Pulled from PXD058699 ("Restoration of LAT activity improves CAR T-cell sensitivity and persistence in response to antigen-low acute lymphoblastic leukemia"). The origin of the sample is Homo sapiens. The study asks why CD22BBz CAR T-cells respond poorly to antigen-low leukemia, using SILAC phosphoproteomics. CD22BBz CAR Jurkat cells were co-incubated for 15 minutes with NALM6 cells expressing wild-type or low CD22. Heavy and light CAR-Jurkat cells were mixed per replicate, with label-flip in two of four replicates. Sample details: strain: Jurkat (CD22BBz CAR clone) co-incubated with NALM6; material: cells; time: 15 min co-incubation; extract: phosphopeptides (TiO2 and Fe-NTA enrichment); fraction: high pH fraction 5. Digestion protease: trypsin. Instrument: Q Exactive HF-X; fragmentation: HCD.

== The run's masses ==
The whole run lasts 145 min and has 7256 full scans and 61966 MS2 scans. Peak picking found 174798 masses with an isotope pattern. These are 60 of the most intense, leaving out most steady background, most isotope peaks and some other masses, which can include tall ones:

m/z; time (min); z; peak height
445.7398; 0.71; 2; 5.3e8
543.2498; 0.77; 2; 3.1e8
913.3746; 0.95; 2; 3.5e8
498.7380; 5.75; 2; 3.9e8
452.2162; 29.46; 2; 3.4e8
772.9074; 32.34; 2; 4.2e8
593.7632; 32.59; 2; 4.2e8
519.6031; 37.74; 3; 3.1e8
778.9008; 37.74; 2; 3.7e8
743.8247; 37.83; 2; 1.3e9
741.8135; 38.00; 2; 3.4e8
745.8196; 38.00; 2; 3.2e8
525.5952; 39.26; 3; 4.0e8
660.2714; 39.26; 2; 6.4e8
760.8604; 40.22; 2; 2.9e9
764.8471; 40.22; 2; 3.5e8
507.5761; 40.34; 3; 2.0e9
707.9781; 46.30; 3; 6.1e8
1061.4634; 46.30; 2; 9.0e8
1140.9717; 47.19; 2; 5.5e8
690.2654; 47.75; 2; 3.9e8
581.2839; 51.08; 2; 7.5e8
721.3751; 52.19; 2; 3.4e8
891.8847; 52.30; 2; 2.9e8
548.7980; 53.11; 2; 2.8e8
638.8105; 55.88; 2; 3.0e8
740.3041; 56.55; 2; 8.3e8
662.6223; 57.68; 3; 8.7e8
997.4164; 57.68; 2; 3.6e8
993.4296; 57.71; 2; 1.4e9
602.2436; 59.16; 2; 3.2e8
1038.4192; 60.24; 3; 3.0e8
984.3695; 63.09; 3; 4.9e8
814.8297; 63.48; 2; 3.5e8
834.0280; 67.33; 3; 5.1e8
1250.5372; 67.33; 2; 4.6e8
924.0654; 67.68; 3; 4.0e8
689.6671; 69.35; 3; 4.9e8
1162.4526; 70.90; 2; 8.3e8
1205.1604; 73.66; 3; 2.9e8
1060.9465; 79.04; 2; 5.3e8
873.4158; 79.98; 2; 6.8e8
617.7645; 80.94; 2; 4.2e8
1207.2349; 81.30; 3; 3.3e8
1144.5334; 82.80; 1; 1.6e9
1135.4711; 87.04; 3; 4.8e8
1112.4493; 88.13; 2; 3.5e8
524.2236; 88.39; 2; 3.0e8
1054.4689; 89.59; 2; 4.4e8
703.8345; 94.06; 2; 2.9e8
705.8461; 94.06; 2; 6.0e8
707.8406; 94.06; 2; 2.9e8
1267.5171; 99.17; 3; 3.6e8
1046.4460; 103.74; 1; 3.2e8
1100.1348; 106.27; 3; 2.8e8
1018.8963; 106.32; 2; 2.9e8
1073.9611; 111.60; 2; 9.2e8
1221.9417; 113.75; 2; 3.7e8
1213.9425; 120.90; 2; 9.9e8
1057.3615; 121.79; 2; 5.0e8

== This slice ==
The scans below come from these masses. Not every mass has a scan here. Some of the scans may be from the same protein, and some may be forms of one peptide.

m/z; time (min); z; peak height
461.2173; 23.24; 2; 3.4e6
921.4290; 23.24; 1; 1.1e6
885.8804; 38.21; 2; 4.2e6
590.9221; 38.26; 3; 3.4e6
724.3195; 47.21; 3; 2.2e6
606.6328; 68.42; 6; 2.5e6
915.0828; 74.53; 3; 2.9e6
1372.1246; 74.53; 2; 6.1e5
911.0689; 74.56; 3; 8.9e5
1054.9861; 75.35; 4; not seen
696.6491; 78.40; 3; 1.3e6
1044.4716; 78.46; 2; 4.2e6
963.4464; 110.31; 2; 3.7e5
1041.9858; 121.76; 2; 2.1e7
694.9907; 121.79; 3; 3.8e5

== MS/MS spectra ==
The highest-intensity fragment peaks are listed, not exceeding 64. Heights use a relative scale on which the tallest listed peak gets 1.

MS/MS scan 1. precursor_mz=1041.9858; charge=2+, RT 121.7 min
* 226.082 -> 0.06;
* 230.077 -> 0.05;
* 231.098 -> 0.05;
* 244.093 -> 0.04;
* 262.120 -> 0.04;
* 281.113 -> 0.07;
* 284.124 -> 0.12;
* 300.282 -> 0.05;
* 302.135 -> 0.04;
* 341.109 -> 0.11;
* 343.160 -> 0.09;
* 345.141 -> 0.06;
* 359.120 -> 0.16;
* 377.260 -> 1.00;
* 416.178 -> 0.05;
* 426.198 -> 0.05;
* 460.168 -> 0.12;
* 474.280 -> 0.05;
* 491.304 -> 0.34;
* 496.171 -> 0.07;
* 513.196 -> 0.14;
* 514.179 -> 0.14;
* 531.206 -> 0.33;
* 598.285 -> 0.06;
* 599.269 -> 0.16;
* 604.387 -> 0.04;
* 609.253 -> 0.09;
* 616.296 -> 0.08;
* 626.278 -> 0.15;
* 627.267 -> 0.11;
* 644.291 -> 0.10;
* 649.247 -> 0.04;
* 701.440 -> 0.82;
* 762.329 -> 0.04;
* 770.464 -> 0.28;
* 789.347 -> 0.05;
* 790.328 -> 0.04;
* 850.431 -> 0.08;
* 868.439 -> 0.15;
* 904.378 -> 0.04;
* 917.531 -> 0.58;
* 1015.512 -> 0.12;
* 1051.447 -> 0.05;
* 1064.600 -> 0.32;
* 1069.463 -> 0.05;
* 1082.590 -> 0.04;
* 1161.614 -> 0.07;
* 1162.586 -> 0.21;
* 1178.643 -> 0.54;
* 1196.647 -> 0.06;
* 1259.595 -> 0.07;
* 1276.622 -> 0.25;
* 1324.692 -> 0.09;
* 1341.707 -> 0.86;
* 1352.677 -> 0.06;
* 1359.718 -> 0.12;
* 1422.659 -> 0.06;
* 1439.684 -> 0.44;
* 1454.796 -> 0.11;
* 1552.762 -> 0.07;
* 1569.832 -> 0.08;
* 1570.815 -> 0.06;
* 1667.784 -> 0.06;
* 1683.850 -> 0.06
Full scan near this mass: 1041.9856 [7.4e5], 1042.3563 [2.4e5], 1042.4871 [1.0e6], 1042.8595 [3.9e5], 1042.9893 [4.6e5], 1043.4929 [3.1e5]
Proposed peptide: ATENDIYNFFS[+79.9663]PLNPVR[+6.0201] - 0.99
Source protein: Heterogeneous nuclear ribonucleoprotein H (HNRNPH1, P31943) (or a close relative)
Peak assignments: y3 377.260; y4 491.304; y5 604.387; y6 701.440; y7 868.439; y8 1015.512; y9 1162.586; y10 1276.622; y11 1439.684; y12 1552.762; y13 1667.784; b3 302.135; b4 416.178; b5 531.206; b6 644.291; y4-NH3 474.280; y7-H3PO4 770.464; y7-H2O 850.431; y8-H3PO4 917.531; y9-H3PO4 1064.600; y10-H3PO4 1178.643; y10-NH3 1259.595; y11-H3PO4 1341.707; y11-NH3 1422.659; y12-H3PO4 1454.796; y14-H3PO4 1683.850; b3-H2O 284.124; b5-H2O 513.196; b5-NH3 514.179; b6-H2O 626.278; b6-NH3 627.267; b7-H2O 789.347; b7-NH3 790.328; b8-NH3 904.378; b9-NH3 1051.447; a6 616.296; internal-EN-H2O 226.082; internal-ND 230.077; internal-TE 231.098; internal-EN 244.093; internal-NF 262.120; internal-END-H2O 341.109; internal-NDI 343.160; internal-TEN 345.141; internal-END 359.120; internal-TEND 460.168

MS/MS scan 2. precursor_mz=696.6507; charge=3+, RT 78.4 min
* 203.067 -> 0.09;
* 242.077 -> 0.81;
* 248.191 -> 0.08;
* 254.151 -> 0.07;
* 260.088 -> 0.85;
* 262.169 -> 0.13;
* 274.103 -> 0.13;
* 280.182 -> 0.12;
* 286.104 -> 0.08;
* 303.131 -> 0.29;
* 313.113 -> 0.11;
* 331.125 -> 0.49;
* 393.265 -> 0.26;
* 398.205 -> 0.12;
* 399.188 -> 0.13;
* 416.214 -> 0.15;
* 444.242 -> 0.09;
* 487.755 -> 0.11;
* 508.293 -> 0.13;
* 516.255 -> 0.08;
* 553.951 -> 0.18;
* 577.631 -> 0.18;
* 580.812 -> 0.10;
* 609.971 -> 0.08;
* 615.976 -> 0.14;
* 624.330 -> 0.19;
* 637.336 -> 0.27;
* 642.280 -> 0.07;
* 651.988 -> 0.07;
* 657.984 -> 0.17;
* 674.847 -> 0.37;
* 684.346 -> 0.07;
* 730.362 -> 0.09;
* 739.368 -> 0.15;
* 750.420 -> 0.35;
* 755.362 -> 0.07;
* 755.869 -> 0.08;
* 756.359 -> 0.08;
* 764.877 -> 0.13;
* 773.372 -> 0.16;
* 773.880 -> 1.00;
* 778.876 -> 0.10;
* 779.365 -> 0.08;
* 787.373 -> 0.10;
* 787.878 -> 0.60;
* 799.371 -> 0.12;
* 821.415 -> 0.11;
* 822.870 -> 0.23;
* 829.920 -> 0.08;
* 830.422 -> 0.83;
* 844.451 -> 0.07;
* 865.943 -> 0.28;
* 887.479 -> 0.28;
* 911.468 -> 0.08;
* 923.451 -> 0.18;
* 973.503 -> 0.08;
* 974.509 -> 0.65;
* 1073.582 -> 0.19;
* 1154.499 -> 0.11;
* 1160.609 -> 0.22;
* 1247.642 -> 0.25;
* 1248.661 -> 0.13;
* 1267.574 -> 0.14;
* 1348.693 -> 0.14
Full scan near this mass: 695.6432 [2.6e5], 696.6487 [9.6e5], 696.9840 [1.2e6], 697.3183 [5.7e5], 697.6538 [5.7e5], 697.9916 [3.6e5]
Proposed peptide: GSDALS[+79.9663]ETSSVSHIEDLEK[+4.0251] - 0.99
Source protein: Pyridoxal-dependent decarboxylase domain-containing protein 1 (PDXDC1, Q6P996)
Peak assignments: y2 280.182; y3 393.265; y4 508.293; y5 637.336; y6 750.420; y7 887.479; y7(2+) 444.242; y8 974.509; y8(2+) 487.755; y9 1073.582; y10 1160.609; y10(2+) 580.812; y11 1247.642; y11(2+) 624.330; y12 1348.693; y12(2+) 674.847; y13(2+) 739.368; y14(2+) 822.870; b3 260.088; b4 331.125; y2-H2O 262.169; y13-H2O(2+) 730.362; y14-H3PO4(2+) 773.880; y15-H3PO4(2+) 830.422; y16-H3PO4(2+) 865.943; y17-H3PO4(2+) 923.451; b3-H2O 242.077; b4-H2O 313.113; b7-H3PO4 642.280; a4 303.131; internal-SD 203.067; internal-SDA 274.103

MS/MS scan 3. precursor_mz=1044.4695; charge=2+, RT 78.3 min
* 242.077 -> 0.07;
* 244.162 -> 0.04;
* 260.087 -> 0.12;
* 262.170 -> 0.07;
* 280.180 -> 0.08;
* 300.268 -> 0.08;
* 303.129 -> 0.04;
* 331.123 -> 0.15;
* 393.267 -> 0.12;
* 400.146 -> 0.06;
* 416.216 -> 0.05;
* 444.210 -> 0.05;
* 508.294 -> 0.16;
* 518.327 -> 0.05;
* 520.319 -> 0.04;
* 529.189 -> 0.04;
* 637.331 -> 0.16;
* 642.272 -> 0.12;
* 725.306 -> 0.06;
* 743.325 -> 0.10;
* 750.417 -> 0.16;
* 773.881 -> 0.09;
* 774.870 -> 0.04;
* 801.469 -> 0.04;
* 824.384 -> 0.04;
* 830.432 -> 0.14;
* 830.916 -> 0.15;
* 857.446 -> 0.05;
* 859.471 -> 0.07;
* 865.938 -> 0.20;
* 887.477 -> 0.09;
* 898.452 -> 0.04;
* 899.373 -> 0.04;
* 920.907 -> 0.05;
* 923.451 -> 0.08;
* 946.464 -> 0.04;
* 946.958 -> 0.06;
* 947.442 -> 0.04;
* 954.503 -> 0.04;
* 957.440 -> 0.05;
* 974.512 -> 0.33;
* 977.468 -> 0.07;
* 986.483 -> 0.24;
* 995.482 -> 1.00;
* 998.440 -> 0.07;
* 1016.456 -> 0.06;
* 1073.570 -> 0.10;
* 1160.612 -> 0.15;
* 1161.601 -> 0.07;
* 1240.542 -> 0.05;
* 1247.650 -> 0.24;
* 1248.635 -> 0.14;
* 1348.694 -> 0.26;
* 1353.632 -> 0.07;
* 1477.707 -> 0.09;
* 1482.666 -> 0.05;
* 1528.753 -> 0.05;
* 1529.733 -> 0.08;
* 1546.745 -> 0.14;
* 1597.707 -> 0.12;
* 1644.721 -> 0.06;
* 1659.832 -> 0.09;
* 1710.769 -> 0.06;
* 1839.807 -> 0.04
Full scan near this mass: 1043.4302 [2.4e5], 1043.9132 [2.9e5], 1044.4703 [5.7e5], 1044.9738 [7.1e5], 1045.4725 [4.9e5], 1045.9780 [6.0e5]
The same neutral mass as scan 2, at another charge and at about the same time. The peaks in common include that scan's y5, y6, y7, y8, y9, y10, y11 and y12.
Proposed peptide: GSDALS[+79.9663]ETSSVSHIEDLEK[+4.0251] - 0.98
Source protein: Pyridoxal-dependent decarboxylase domain-containing protein 1 (PDXDC1, Q6P996)
Peak assignments: y2 280.180; y3 393.267; y4 508.294; y5 637.331; y6 750.417; y7 887.477; y8 974.512; y9 1073.570; y10 1160.612; y11 1247.650; y12 1348.694; y13 1477.707; y14 1644.721; b3 260.087; b4 331.123; b5 444.210; y2-H2O 262.170; y14-H3PO4 1546.745; y14-H3PO4(2+) 773.881; y15-H3PO4 1659.832; y15-H3PO4(2+) 830.432; y16-H3PO4(2+) 865.938; y17-H3PO4(2+) 923.451; b3-H2O 242.077; b7-H3PO4 642.272; b8-H3PO4 743.325; b11-H3PO4 1016.456; b13-H3PO4 1240.542; b14-H3PO4 1353.632; b15-H3PO4 1482.666; b16-H3PO4 1597.707; b17-H3PO4 1710.769; b18-H3PO4 1839.807; a4 303.129; a5 416.216; parent-H3PO4(2+) 995.482

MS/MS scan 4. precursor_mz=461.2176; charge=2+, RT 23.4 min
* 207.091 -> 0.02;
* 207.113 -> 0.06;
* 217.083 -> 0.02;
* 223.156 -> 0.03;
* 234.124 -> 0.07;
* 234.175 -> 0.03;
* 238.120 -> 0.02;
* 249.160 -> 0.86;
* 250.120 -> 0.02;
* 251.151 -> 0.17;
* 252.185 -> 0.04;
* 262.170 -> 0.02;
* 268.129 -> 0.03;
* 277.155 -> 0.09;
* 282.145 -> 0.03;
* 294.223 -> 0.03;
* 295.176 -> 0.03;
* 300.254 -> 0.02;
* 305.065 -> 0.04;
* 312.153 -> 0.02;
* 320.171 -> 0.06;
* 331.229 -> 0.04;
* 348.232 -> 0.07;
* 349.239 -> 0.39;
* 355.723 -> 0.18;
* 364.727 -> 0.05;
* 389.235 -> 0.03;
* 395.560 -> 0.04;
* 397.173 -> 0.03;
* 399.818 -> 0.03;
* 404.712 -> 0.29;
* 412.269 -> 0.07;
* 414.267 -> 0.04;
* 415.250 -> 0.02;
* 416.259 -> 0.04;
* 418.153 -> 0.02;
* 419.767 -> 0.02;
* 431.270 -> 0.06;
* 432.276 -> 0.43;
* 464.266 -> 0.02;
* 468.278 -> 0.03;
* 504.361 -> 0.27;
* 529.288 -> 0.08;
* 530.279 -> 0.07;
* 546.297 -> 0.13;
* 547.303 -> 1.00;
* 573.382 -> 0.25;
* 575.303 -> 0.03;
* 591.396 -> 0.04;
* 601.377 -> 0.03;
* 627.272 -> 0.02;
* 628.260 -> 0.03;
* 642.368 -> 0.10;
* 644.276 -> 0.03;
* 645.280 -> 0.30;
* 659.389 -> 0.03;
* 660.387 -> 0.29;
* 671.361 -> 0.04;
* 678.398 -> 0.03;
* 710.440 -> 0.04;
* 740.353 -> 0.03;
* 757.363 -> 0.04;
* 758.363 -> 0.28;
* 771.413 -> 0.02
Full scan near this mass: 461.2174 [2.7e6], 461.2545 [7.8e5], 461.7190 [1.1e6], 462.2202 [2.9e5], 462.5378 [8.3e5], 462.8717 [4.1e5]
Proposed peptide: YLDT[+79.9663]PTK[+4.0251] - 0.99
Source protein: Methylcytosine dioxygenase TET3 (TET3, O43151)
Peak assignments: y2 252.185; y3 349.239; y5 645.280; y6 758.363; b2 277.155; y2-H2O 234.175; y3-H2O 331.229; y4-H3PO4 432.276; y5-H3PO4 547.303; y5-H2O 627.272; y5-NH3 628.260; y6-H3PO4 660.387; y6-H2O 740.353; a2 249.160

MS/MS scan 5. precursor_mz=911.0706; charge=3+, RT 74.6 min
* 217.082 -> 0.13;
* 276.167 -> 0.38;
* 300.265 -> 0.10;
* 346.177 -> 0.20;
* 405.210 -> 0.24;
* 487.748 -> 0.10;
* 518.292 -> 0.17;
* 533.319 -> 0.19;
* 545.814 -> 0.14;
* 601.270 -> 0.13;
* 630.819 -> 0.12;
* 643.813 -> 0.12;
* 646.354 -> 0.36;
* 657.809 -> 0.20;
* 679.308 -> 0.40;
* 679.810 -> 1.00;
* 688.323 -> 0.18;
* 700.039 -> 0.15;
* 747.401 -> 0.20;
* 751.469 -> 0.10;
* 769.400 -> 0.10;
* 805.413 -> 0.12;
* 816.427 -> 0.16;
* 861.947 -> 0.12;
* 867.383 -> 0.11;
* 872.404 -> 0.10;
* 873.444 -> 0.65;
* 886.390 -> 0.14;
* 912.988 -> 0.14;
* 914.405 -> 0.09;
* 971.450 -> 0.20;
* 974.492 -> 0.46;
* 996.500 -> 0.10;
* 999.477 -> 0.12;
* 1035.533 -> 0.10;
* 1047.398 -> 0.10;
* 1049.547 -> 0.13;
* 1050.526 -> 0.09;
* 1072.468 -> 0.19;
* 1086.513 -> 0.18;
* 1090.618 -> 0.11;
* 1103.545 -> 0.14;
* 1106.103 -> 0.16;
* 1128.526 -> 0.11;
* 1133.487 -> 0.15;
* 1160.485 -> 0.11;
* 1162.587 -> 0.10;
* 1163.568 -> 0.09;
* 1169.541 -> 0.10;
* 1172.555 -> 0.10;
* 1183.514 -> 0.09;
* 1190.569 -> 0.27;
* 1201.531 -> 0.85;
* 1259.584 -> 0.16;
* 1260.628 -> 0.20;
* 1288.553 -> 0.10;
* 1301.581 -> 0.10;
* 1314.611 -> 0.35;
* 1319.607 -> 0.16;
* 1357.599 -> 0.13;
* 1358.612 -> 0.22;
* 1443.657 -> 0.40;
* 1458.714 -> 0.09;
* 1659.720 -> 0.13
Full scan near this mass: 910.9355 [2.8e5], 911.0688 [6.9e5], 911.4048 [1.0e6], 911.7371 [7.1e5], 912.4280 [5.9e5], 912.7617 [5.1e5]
Proposed peptide: SDISERPSVDDIESETGS[+79.9663]TGALETR - 0.98
Source protein: Phospholipid transfer protein C2CD2L (C2CD2L, O14523)
Peak assignments: y2 276.167; y3 405.210; y4 518.292; y6 646.354; y7 747.401; y8 914.405; y10 1072.468; y12 1288.553; b6 688.323; b8 872.404; b10 1086.513; b11 1201.531; b11(2+) 601.270; b12 1314.611; b12(2+) 657.809; b13 1443.657; b15 1659.720; y8-H3PO4 816.427; y9-H3PO4 873.444; y10-H3PO4 974.492; y10-H3PO4(2+) 487.748; y11-H3PO4 1103.545; y12-H3PO4 1190.569; y13-H3PO4 1319.607; b11-H2O 1183.514; internal-SE 217.082

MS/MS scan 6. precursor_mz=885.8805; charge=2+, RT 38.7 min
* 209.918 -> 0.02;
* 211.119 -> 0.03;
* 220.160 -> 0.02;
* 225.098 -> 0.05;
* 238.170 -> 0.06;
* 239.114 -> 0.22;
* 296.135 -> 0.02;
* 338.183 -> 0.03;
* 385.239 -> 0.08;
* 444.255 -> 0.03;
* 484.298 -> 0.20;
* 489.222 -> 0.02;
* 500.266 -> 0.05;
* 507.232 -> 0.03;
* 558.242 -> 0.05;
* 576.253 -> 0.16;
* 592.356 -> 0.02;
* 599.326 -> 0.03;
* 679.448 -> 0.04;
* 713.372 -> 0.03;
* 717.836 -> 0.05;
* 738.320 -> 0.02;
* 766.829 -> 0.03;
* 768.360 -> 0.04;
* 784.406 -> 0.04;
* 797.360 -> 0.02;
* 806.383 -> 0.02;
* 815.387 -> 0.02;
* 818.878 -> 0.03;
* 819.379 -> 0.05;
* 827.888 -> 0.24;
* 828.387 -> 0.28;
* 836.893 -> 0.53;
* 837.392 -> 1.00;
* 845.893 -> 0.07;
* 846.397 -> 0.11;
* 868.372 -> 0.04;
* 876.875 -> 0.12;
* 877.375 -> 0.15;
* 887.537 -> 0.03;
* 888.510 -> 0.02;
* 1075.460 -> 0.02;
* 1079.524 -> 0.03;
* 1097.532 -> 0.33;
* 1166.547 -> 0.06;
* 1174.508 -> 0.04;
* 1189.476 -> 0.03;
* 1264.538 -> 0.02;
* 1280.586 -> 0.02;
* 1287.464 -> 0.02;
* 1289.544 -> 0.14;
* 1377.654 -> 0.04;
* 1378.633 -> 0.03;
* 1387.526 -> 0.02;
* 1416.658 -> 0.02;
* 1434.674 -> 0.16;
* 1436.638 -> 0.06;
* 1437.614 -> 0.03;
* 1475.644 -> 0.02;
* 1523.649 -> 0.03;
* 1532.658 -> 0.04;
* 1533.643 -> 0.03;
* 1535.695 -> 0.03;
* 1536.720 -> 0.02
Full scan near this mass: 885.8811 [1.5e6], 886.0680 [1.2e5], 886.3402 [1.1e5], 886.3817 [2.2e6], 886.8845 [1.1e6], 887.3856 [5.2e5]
Proposed peptide: HTGPNS[+79.9663]PDTANDGFVR[+6.0201] - 0.99
Source protein: Heterogeneous nuclear ribonucleoprotein H (HNRNPH1, P31943) (or a close relative)
Peak assignments: y4 484.298; y5 599.326; y6 713.372; y7 784.406; y10 1097.532; y11 1264.538; y13 1475.644; y13(2+) 738.320; y14 1532.658; y14(2+) 766.829; b2 239.114; b3 296.135; b5 507.232; b12 1287.464; y10-H2O 1079.524; y11-H3PO4 1166.547; y12-H3PO4 1280.586; y13-H3PO4 1377.654; y14-H3PO4 1434.674; y14-H3PO4(2+) 717.836; y15-H3PO4(2+) 768.360; b5-H2O 489.222; b6-H3PO4 576.253; b12-H3PO4 1189.476; a2 211.119; parent-H3PO4(2+) 836.893; parent-H2O(2+) 876.875; parent-NH3(2+) 877.375; parent-H3PO4(2+)+i 837.392

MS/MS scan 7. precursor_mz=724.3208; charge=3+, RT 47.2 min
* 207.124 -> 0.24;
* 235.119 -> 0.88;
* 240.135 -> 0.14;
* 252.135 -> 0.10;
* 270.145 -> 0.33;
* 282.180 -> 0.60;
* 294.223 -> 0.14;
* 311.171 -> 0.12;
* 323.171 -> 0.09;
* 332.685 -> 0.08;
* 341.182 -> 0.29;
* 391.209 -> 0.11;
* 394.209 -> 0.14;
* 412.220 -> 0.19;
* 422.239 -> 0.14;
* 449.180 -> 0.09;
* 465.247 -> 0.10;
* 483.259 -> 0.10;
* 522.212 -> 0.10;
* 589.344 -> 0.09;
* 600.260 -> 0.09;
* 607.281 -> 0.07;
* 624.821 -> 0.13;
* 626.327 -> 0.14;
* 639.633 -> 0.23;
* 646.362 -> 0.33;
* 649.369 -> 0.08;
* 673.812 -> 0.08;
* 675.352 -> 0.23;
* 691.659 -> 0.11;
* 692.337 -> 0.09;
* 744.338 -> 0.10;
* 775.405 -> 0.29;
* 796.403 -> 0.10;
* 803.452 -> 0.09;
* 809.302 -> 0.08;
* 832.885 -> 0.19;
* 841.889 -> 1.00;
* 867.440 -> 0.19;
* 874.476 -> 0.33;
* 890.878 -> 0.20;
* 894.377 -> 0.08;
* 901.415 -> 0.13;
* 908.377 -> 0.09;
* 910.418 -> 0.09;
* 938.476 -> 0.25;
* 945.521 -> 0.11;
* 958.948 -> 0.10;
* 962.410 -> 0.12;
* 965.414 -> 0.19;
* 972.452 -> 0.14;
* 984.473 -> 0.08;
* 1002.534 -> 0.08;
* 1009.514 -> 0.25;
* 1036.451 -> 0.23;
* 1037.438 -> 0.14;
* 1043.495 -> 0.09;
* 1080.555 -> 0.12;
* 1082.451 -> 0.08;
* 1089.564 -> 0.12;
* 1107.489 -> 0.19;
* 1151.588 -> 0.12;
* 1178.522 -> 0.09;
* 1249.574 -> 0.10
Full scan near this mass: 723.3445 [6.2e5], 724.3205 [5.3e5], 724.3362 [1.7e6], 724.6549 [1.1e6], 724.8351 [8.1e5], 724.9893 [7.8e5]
Proposed peptide: GVPHPEDDHSQVEGPES[+79.9663]LR[+6.0201] - 0.99
Source protein: Pyridoxal-dependent decarboxylase domain-containing protein 1 (PDXDC1, Q6P996)
Peak assignments: y2 294.223; y6 744.338; y8 972.452; y15(2+) 890.878; b4 391.209; b11(2+) 600.260; y5-H3PO4 589.344; y6-H3PO4 646.362; y7-H3PO4 775.405; y8-H3PO4 874.476; y9-H3PO4 1002.534; y10-H3PO4 1089.564; y15-H3PO4(2+) 841.889; y16-H3PO4(2+) 910.418; y17-H3PO4(2+) 958.948; parent-H3PO4(3+) 691.659

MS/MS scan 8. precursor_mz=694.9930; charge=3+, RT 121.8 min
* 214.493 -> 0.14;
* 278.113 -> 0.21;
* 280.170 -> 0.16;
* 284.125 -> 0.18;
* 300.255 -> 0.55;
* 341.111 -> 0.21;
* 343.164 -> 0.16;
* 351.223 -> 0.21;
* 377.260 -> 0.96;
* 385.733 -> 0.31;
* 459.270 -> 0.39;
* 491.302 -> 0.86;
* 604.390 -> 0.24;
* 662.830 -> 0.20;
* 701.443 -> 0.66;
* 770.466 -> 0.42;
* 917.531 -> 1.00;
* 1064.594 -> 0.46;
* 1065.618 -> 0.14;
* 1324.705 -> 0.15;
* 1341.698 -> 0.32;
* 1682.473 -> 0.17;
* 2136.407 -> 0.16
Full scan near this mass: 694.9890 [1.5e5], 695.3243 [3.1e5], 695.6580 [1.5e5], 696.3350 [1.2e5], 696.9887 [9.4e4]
Same neutral mass as scan 1, at another charge and at about the same time. Recurring here: that scan's y3, y4, y5 and y6.
Proposed peptide: ATENDIYNFFS[+79.9663]PLNPVR[+6.0201] - 0.95
Source protein: Heterogeneous nuclear ribonucleoprotein H (HNRNPH1, P31943) (or a close relative)
Peak assignments: y3 377.260; y4 491.302; y5 604.390; y6 701.443; y6(2+) 351.223; y7-H3PO4 770.466; y7-H3PO4(2+) 385.733; y8-H3PO4 917.531; y8-H3PO4(2+) 459.270; y9-H3PO4 1064.594; y11-H3PO4 1341.698; b3-H2O 284.125; internal-YN 278.113; internal-NDI 343.164

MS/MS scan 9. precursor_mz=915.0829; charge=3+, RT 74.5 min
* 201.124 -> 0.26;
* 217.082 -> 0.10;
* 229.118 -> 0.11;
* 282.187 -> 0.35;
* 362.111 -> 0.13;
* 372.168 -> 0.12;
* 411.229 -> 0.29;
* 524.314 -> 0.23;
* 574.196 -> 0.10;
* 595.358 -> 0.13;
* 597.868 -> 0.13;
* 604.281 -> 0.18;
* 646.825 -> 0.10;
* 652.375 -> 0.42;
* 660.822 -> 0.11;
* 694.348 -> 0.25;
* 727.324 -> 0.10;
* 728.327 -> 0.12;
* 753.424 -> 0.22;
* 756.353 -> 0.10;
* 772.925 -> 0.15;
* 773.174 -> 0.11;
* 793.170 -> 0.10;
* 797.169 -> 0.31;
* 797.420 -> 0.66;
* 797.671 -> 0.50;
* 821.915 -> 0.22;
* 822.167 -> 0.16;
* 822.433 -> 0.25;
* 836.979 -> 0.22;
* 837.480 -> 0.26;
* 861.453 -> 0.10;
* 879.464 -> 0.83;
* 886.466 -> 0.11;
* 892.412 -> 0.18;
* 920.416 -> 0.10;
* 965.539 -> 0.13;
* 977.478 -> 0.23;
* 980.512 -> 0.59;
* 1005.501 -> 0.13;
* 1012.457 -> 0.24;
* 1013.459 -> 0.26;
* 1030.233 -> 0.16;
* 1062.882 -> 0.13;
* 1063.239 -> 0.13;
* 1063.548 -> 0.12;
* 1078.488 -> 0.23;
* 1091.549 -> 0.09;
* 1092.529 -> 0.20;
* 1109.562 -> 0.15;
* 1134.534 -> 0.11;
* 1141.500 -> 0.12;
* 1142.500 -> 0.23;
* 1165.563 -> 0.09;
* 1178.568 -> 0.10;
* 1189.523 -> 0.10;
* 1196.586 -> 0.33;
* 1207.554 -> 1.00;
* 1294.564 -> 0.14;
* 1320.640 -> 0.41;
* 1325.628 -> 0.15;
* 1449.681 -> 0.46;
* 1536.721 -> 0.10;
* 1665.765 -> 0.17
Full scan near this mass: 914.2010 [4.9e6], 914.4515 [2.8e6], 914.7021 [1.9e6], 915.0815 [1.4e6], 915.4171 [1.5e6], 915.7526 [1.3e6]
Proposed peptide: SDISER[+6.0201]PSVDDIESETGS[+79.9663]TGALETR[+6.0201] - 0.98
Source protein: Phospholipid transfer protein C2CD2L (C2CD2L, O14523)
Peak assignments: y2 282.187; y3 411.229; y4 524.314; y5 595.358; y6 652.375; y7 753.424; y8 920.416; y10 1078.488; y12 1294.564; b6 694.348; b10 1092.529; b11 1207.554; b11(2+) 604.281; b12 1320.640; b12(2+) 660.822; b13 1449.681; b14 1536.721; b15 1665.765; y9-H3PO4 879.464; y10-H3PO4 980.512; y11-H3PO4 1109.562; y12-H3PO4 1196.586; y13-H3PO4 1325.628; y22-H3PO4(2+) 1165.563; internal-IS 201.124; internal-SE 217.082; internal-DI 229.118

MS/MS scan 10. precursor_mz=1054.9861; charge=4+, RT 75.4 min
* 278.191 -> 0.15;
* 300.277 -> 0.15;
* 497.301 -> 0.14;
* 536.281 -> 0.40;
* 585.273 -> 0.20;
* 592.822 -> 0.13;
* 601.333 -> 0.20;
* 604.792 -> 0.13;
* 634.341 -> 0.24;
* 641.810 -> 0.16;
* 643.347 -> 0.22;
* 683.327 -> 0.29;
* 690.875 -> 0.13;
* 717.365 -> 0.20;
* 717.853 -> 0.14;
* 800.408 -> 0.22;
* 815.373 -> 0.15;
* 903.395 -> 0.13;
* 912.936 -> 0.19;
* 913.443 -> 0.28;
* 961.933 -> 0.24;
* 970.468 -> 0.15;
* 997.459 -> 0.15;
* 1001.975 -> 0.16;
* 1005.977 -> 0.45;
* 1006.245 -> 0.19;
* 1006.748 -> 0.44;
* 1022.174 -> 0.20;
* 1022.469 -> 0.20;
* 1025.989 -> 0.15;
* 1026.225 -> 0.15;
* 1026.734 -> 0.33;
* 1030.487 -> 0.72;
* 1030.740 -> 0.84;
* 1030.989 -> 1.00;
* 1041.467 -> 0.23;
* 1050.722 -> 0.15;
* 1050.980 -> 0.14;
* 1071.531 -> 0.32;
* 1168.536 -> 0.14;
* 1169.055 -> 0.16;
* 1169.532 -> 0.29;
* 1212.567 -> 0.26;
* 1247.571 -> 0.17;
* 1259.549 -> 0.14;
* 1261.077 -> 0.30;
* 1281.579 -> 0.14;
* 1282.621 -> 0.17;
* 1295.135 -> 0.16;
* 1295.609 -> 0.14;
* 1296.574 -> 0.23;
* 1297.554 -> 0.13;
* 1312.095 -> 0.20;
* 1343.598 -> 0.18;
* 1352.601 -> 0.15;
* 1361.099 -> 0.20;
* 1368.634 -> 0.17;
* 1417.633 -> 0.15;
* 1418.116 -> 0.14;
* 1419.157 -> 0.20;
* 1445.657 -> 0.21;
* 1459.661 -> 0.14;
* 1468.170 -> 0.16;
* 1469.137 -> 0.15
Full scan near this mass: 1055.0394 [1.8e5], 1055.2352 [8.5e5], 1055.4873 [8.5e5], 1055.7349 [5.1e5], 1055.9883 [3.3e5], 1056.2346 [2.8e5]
Proposed peptide: VER[+6.0201]LS[+79.9663]SGPEQITLEASSTEGHPGAPS[+79.9663]PQHTDQTEAFQK[+4.0251] - 0.55 / VER[+6.0201]LSS[+79.9663]GPEQITLEASSTEGHPGAPS[+79.9663]PQHTDQTEAFQK[+4.0251] - 0.35
Positional isomers that this scan does not fully resolve.
Source protein: Pyridoxal-dependent decarboxylase domain-containing protein 1 (PDXDC1, Q6P996)
Peak assignments (top candidate): y4 497.301; y8 970.468; y9 1071.531; y10(2+) 604.792; y12(2+) 717.365; y17(2+) 961.933; y24(2+) 1296.574; y25(2+) 1361.099; y26(2+) 1417.633; y27(2+) 1468.170; b7 815.373; b9 1041.467; b10 1169.532; b10(2+) 585.273; b11 1282.621; b11(2+) 641.810; b19(2+) 1050.980; y17-H3PO4(2+) 912.936; y22-H3PO4(2+) 1168.536; y24-H3PO4(2+) 1247.571; y25-H3PO4(2+) 1312.095; y25-NH3(2+) 1352.601; y26-H3PO4(2+) 1368.634; y27-H3PO4(2+) 1419.157; y27-NH3(2+) 1459.661; b10-H3PO4(2+) 536.281; b11-H3PO4(2+) 592.822; b12-H3PO4(2+) 643.347; b12-H2O(2+) 683.327; parent-H3PO4(4+) 1030.487; parent-NH3(4+) 1050.722; y17-H3PO4(2+)+i 913.443; parent-H3PO4(4+)+i 1030.740; parent-H3PO4(4+)+2i 1030.989

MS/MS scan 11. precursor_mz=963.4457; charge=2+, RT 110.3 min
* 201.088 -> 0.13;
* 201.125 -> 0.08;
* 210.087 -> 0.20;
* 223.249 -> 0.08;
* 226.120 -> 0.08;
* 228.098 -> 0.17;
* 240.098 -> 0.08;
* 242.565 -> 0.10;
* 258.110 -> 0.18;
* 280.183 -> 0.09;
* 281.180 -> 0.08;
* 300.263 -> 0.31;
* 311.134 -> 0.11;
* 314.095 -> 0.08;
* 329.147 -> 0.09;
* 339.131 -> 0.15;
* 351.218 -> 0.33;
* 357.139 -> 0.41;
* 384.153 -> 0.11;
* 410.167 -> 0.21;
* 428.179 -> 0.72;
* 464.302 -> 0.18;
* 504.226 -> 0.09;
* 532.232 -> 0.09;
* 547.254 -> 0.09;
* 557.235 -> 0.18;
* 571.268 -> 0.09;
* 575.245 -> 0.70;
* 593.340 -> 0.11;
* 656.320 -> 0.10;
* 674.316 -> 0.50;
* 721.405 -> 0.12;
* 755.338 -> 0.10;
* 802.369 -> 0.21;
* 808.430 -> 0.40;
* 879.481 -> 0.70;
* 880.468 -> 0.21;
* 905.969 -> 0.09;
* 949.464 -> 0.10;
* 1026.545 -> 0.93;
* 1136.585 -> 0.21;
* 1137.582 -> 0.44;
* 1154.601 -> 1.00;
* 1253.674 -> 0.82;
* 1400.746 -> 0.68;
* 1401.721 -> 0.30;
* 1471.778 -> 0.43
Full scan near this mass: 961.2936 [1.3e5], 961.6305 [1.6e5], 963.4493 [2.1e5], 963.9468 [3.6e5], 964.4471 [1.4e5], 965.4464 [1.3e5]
Proposed peptide: S[+79.9663]TGEAFVQFASQEIAEK[+4.0251] - 0.80 / ST[+79.9663]GEAFVQFASQEIAEK[+4.0251] - 0.15
Positional isomers that this scan does not fully resolve.
Source protein: Heterogeneous nuclear ribonucleoprotein H (HNRNPH1, P31943) (or a close relative)
Peak assignments (top candidate): y2 280.183; y3 351.218; y4 464.302; y5 593.340; y6 721.405; y7 808.430; y8 879.481; y9 1026.545; y10 1154.601; y11 1253.674; y12 1400.746; y13 1471.778; y10-H2O 1136.585; y10-NH3 1137.582; b3-H3PO4 228.098; b4-H3PO4 357.139; b5-H3PO4 428.179; b6-H3PO4 575.245; b7-H3PO4 674.316; b8-H3PO4 802.369; internal-EA 201.088; internal-QE-H2O 240.098; internal-QE 258.110

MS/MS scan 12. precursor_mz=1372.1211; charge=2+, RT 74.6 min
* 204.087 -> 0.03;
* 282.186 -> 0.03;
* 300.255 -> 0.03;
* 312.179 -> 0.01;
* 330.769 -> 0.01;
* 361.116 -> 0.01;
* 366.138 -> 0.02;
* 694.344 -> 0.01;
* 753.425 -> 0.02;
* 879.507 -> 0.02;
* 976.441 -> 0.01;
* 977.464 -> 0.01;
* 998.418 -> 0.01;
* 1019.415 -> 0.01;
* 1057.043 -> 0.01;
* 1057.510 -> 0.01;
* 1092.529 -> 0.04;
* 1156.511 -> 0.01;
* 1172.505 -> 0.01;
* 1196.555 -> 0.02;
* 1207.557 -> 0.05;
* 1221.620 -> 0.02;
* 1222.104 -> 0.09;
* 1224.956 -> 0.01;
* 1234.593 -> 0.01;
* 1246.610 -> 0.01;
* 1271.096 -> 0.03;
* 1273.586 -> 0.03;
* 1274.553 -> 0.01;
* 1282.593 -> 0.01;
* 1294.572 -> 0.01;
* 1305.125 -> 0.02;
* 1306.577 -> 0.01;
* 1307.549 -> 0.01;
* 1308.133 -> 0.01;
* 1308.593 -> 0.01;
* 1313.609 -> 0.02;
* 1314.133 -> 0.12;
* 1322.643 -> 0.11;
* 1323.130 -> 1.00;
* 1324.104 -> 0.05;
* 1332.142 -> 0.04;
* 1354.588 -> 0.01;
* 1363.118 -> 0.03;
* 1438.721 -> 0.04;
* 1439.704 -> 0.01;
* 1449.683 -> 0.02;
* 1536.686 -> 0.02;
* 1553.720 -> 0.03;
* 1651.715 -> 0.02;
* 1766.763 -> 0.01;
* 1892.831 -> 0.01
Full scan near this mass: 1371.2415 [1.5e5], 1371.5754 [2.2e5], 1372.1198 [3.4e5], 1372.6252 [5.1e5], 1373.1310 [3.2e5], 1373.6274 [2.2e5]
Proposed peptide: SDISER[+6.0201]PSVDDIES[+79.9663]ETGSTGALETR[+6.0201] - 0.35 / SDISER[+6.0201]PSVDDIESETGS[+79.9663]TGALETR[+6.0201] - 0.35 / SDISER[+6.0201]PSVDDIESET[+79.9663]GSTGALETR[+6.0201] - 0.20
Positional isomers that this scan does not fully resolve.
Source protein: Phospholipid transfer protein C2CD2L (C2CD2L, O14523)
Peak assignments (top candidate): y2 282.186; y7 753.425; y12 1294.572; y14 1536.686; y15 1651.715; y16 1766.763; y23(2+) 1271.096; b6 694.344; b10 1092.529; b11 1207.557; b13 1449.683; y14-H3PO4 1438.721; y15-H3PO4 1553.720; y20-H3PO4(2+) 1057.510; y23-H3PO4(2+) 1222.104; b18-H3PO4 1892.831; parent-H3PO4(2+) 1323.130; parent-H2O(2+) 1363.118

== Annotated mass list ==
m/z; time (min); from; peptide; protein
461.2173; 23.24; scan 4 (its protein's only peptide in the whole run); YLDT[+79.9663]PTK[+4.0251]; TET3 (rests on one peptide)
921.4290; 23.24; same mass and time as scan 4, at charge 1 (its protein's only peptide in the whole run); YLDT[+79.9663]PTK[+4.0251]; TET3 (rests on one peptide)
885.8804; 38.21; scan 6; HTGPNS[+79.9663]PDTANDGFVR[+6.0201]; HNRNPH1 (or a close relative)
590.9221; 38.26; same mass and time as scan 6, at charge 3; HTGPNS[+79.9663]PDTANDGFVR[+6.0201]; HNRNPH1 (or a close relative)
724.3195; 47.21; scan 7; GVPHPEDDHSQVEGPES[+79.9663]LR[+6.0201]; PDXDC1
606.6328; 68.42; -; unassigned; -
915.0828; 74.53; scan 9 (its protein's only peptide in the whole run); SDISER[+6.0201]PSVDDIESETGS[+79.9663]TGALETR[+6.0201]; C2CD2L (rests on one peptide)
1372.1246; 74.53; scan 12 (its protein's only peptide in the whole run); SDISER[+6.0201]PSVDDIES[+79.9663]ETGSTGALETR[+6.0201] (site uncertain); C2CD2L (rests on one peptide)
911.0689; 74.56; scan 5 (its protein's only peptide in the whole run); SDISERPSVDDIESETGS[+79.9663]TGALETR; C2CD2L (rests on one peptide)
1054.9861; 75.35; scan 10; VER[+6.0201]LS[+79.9663]SGPEQITLEASSTEGHPGAPS[+79.9663]PQHTDQTEAFQK[+4.0251] (site uncertain); PDXDC1
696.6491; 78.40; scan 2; GSDALS[+79.9663]ETSSVSHIEDLEK[+4.0251]; PDXDC1
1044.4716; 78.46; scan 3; GSDALS[+79.9663]ETSSVSHIEDLEK[+4.0251]; PDXDC1
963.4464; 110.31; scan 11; S[+79.9663]TGEAFVQFASQEIAEK[+4.0251] (site uncertain); HNRNPH1 (or a close relative)
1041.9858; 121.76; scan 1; ATENDIYNFFS[+79.9663]PLNPVR[+6.0201]; HNRNPH1 (or a close relative)
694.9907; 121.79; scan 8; ATENDIYNFFS[+79.9663]PLNPVR[+6.0201]; HNRNPH1 (or a close relative)

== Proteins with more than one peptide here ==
- Scans 1, 6, 8 and 11: 3 peptides of Heterogeneous nuclear ribonucleoprotein H (HNRNPH1, P31943). These scans cover residues 99-114, 151-167 and 300-316 of its 449 residues. Each could also come from a close relative.
- Scans 2, 3, 7 and 10: 3 peptides of Pyridoxal-dependent decarboxylase domain-containing protein 1 (PDXDC1, Q6P996). These scans cover residues 713-788 of its 788 residues.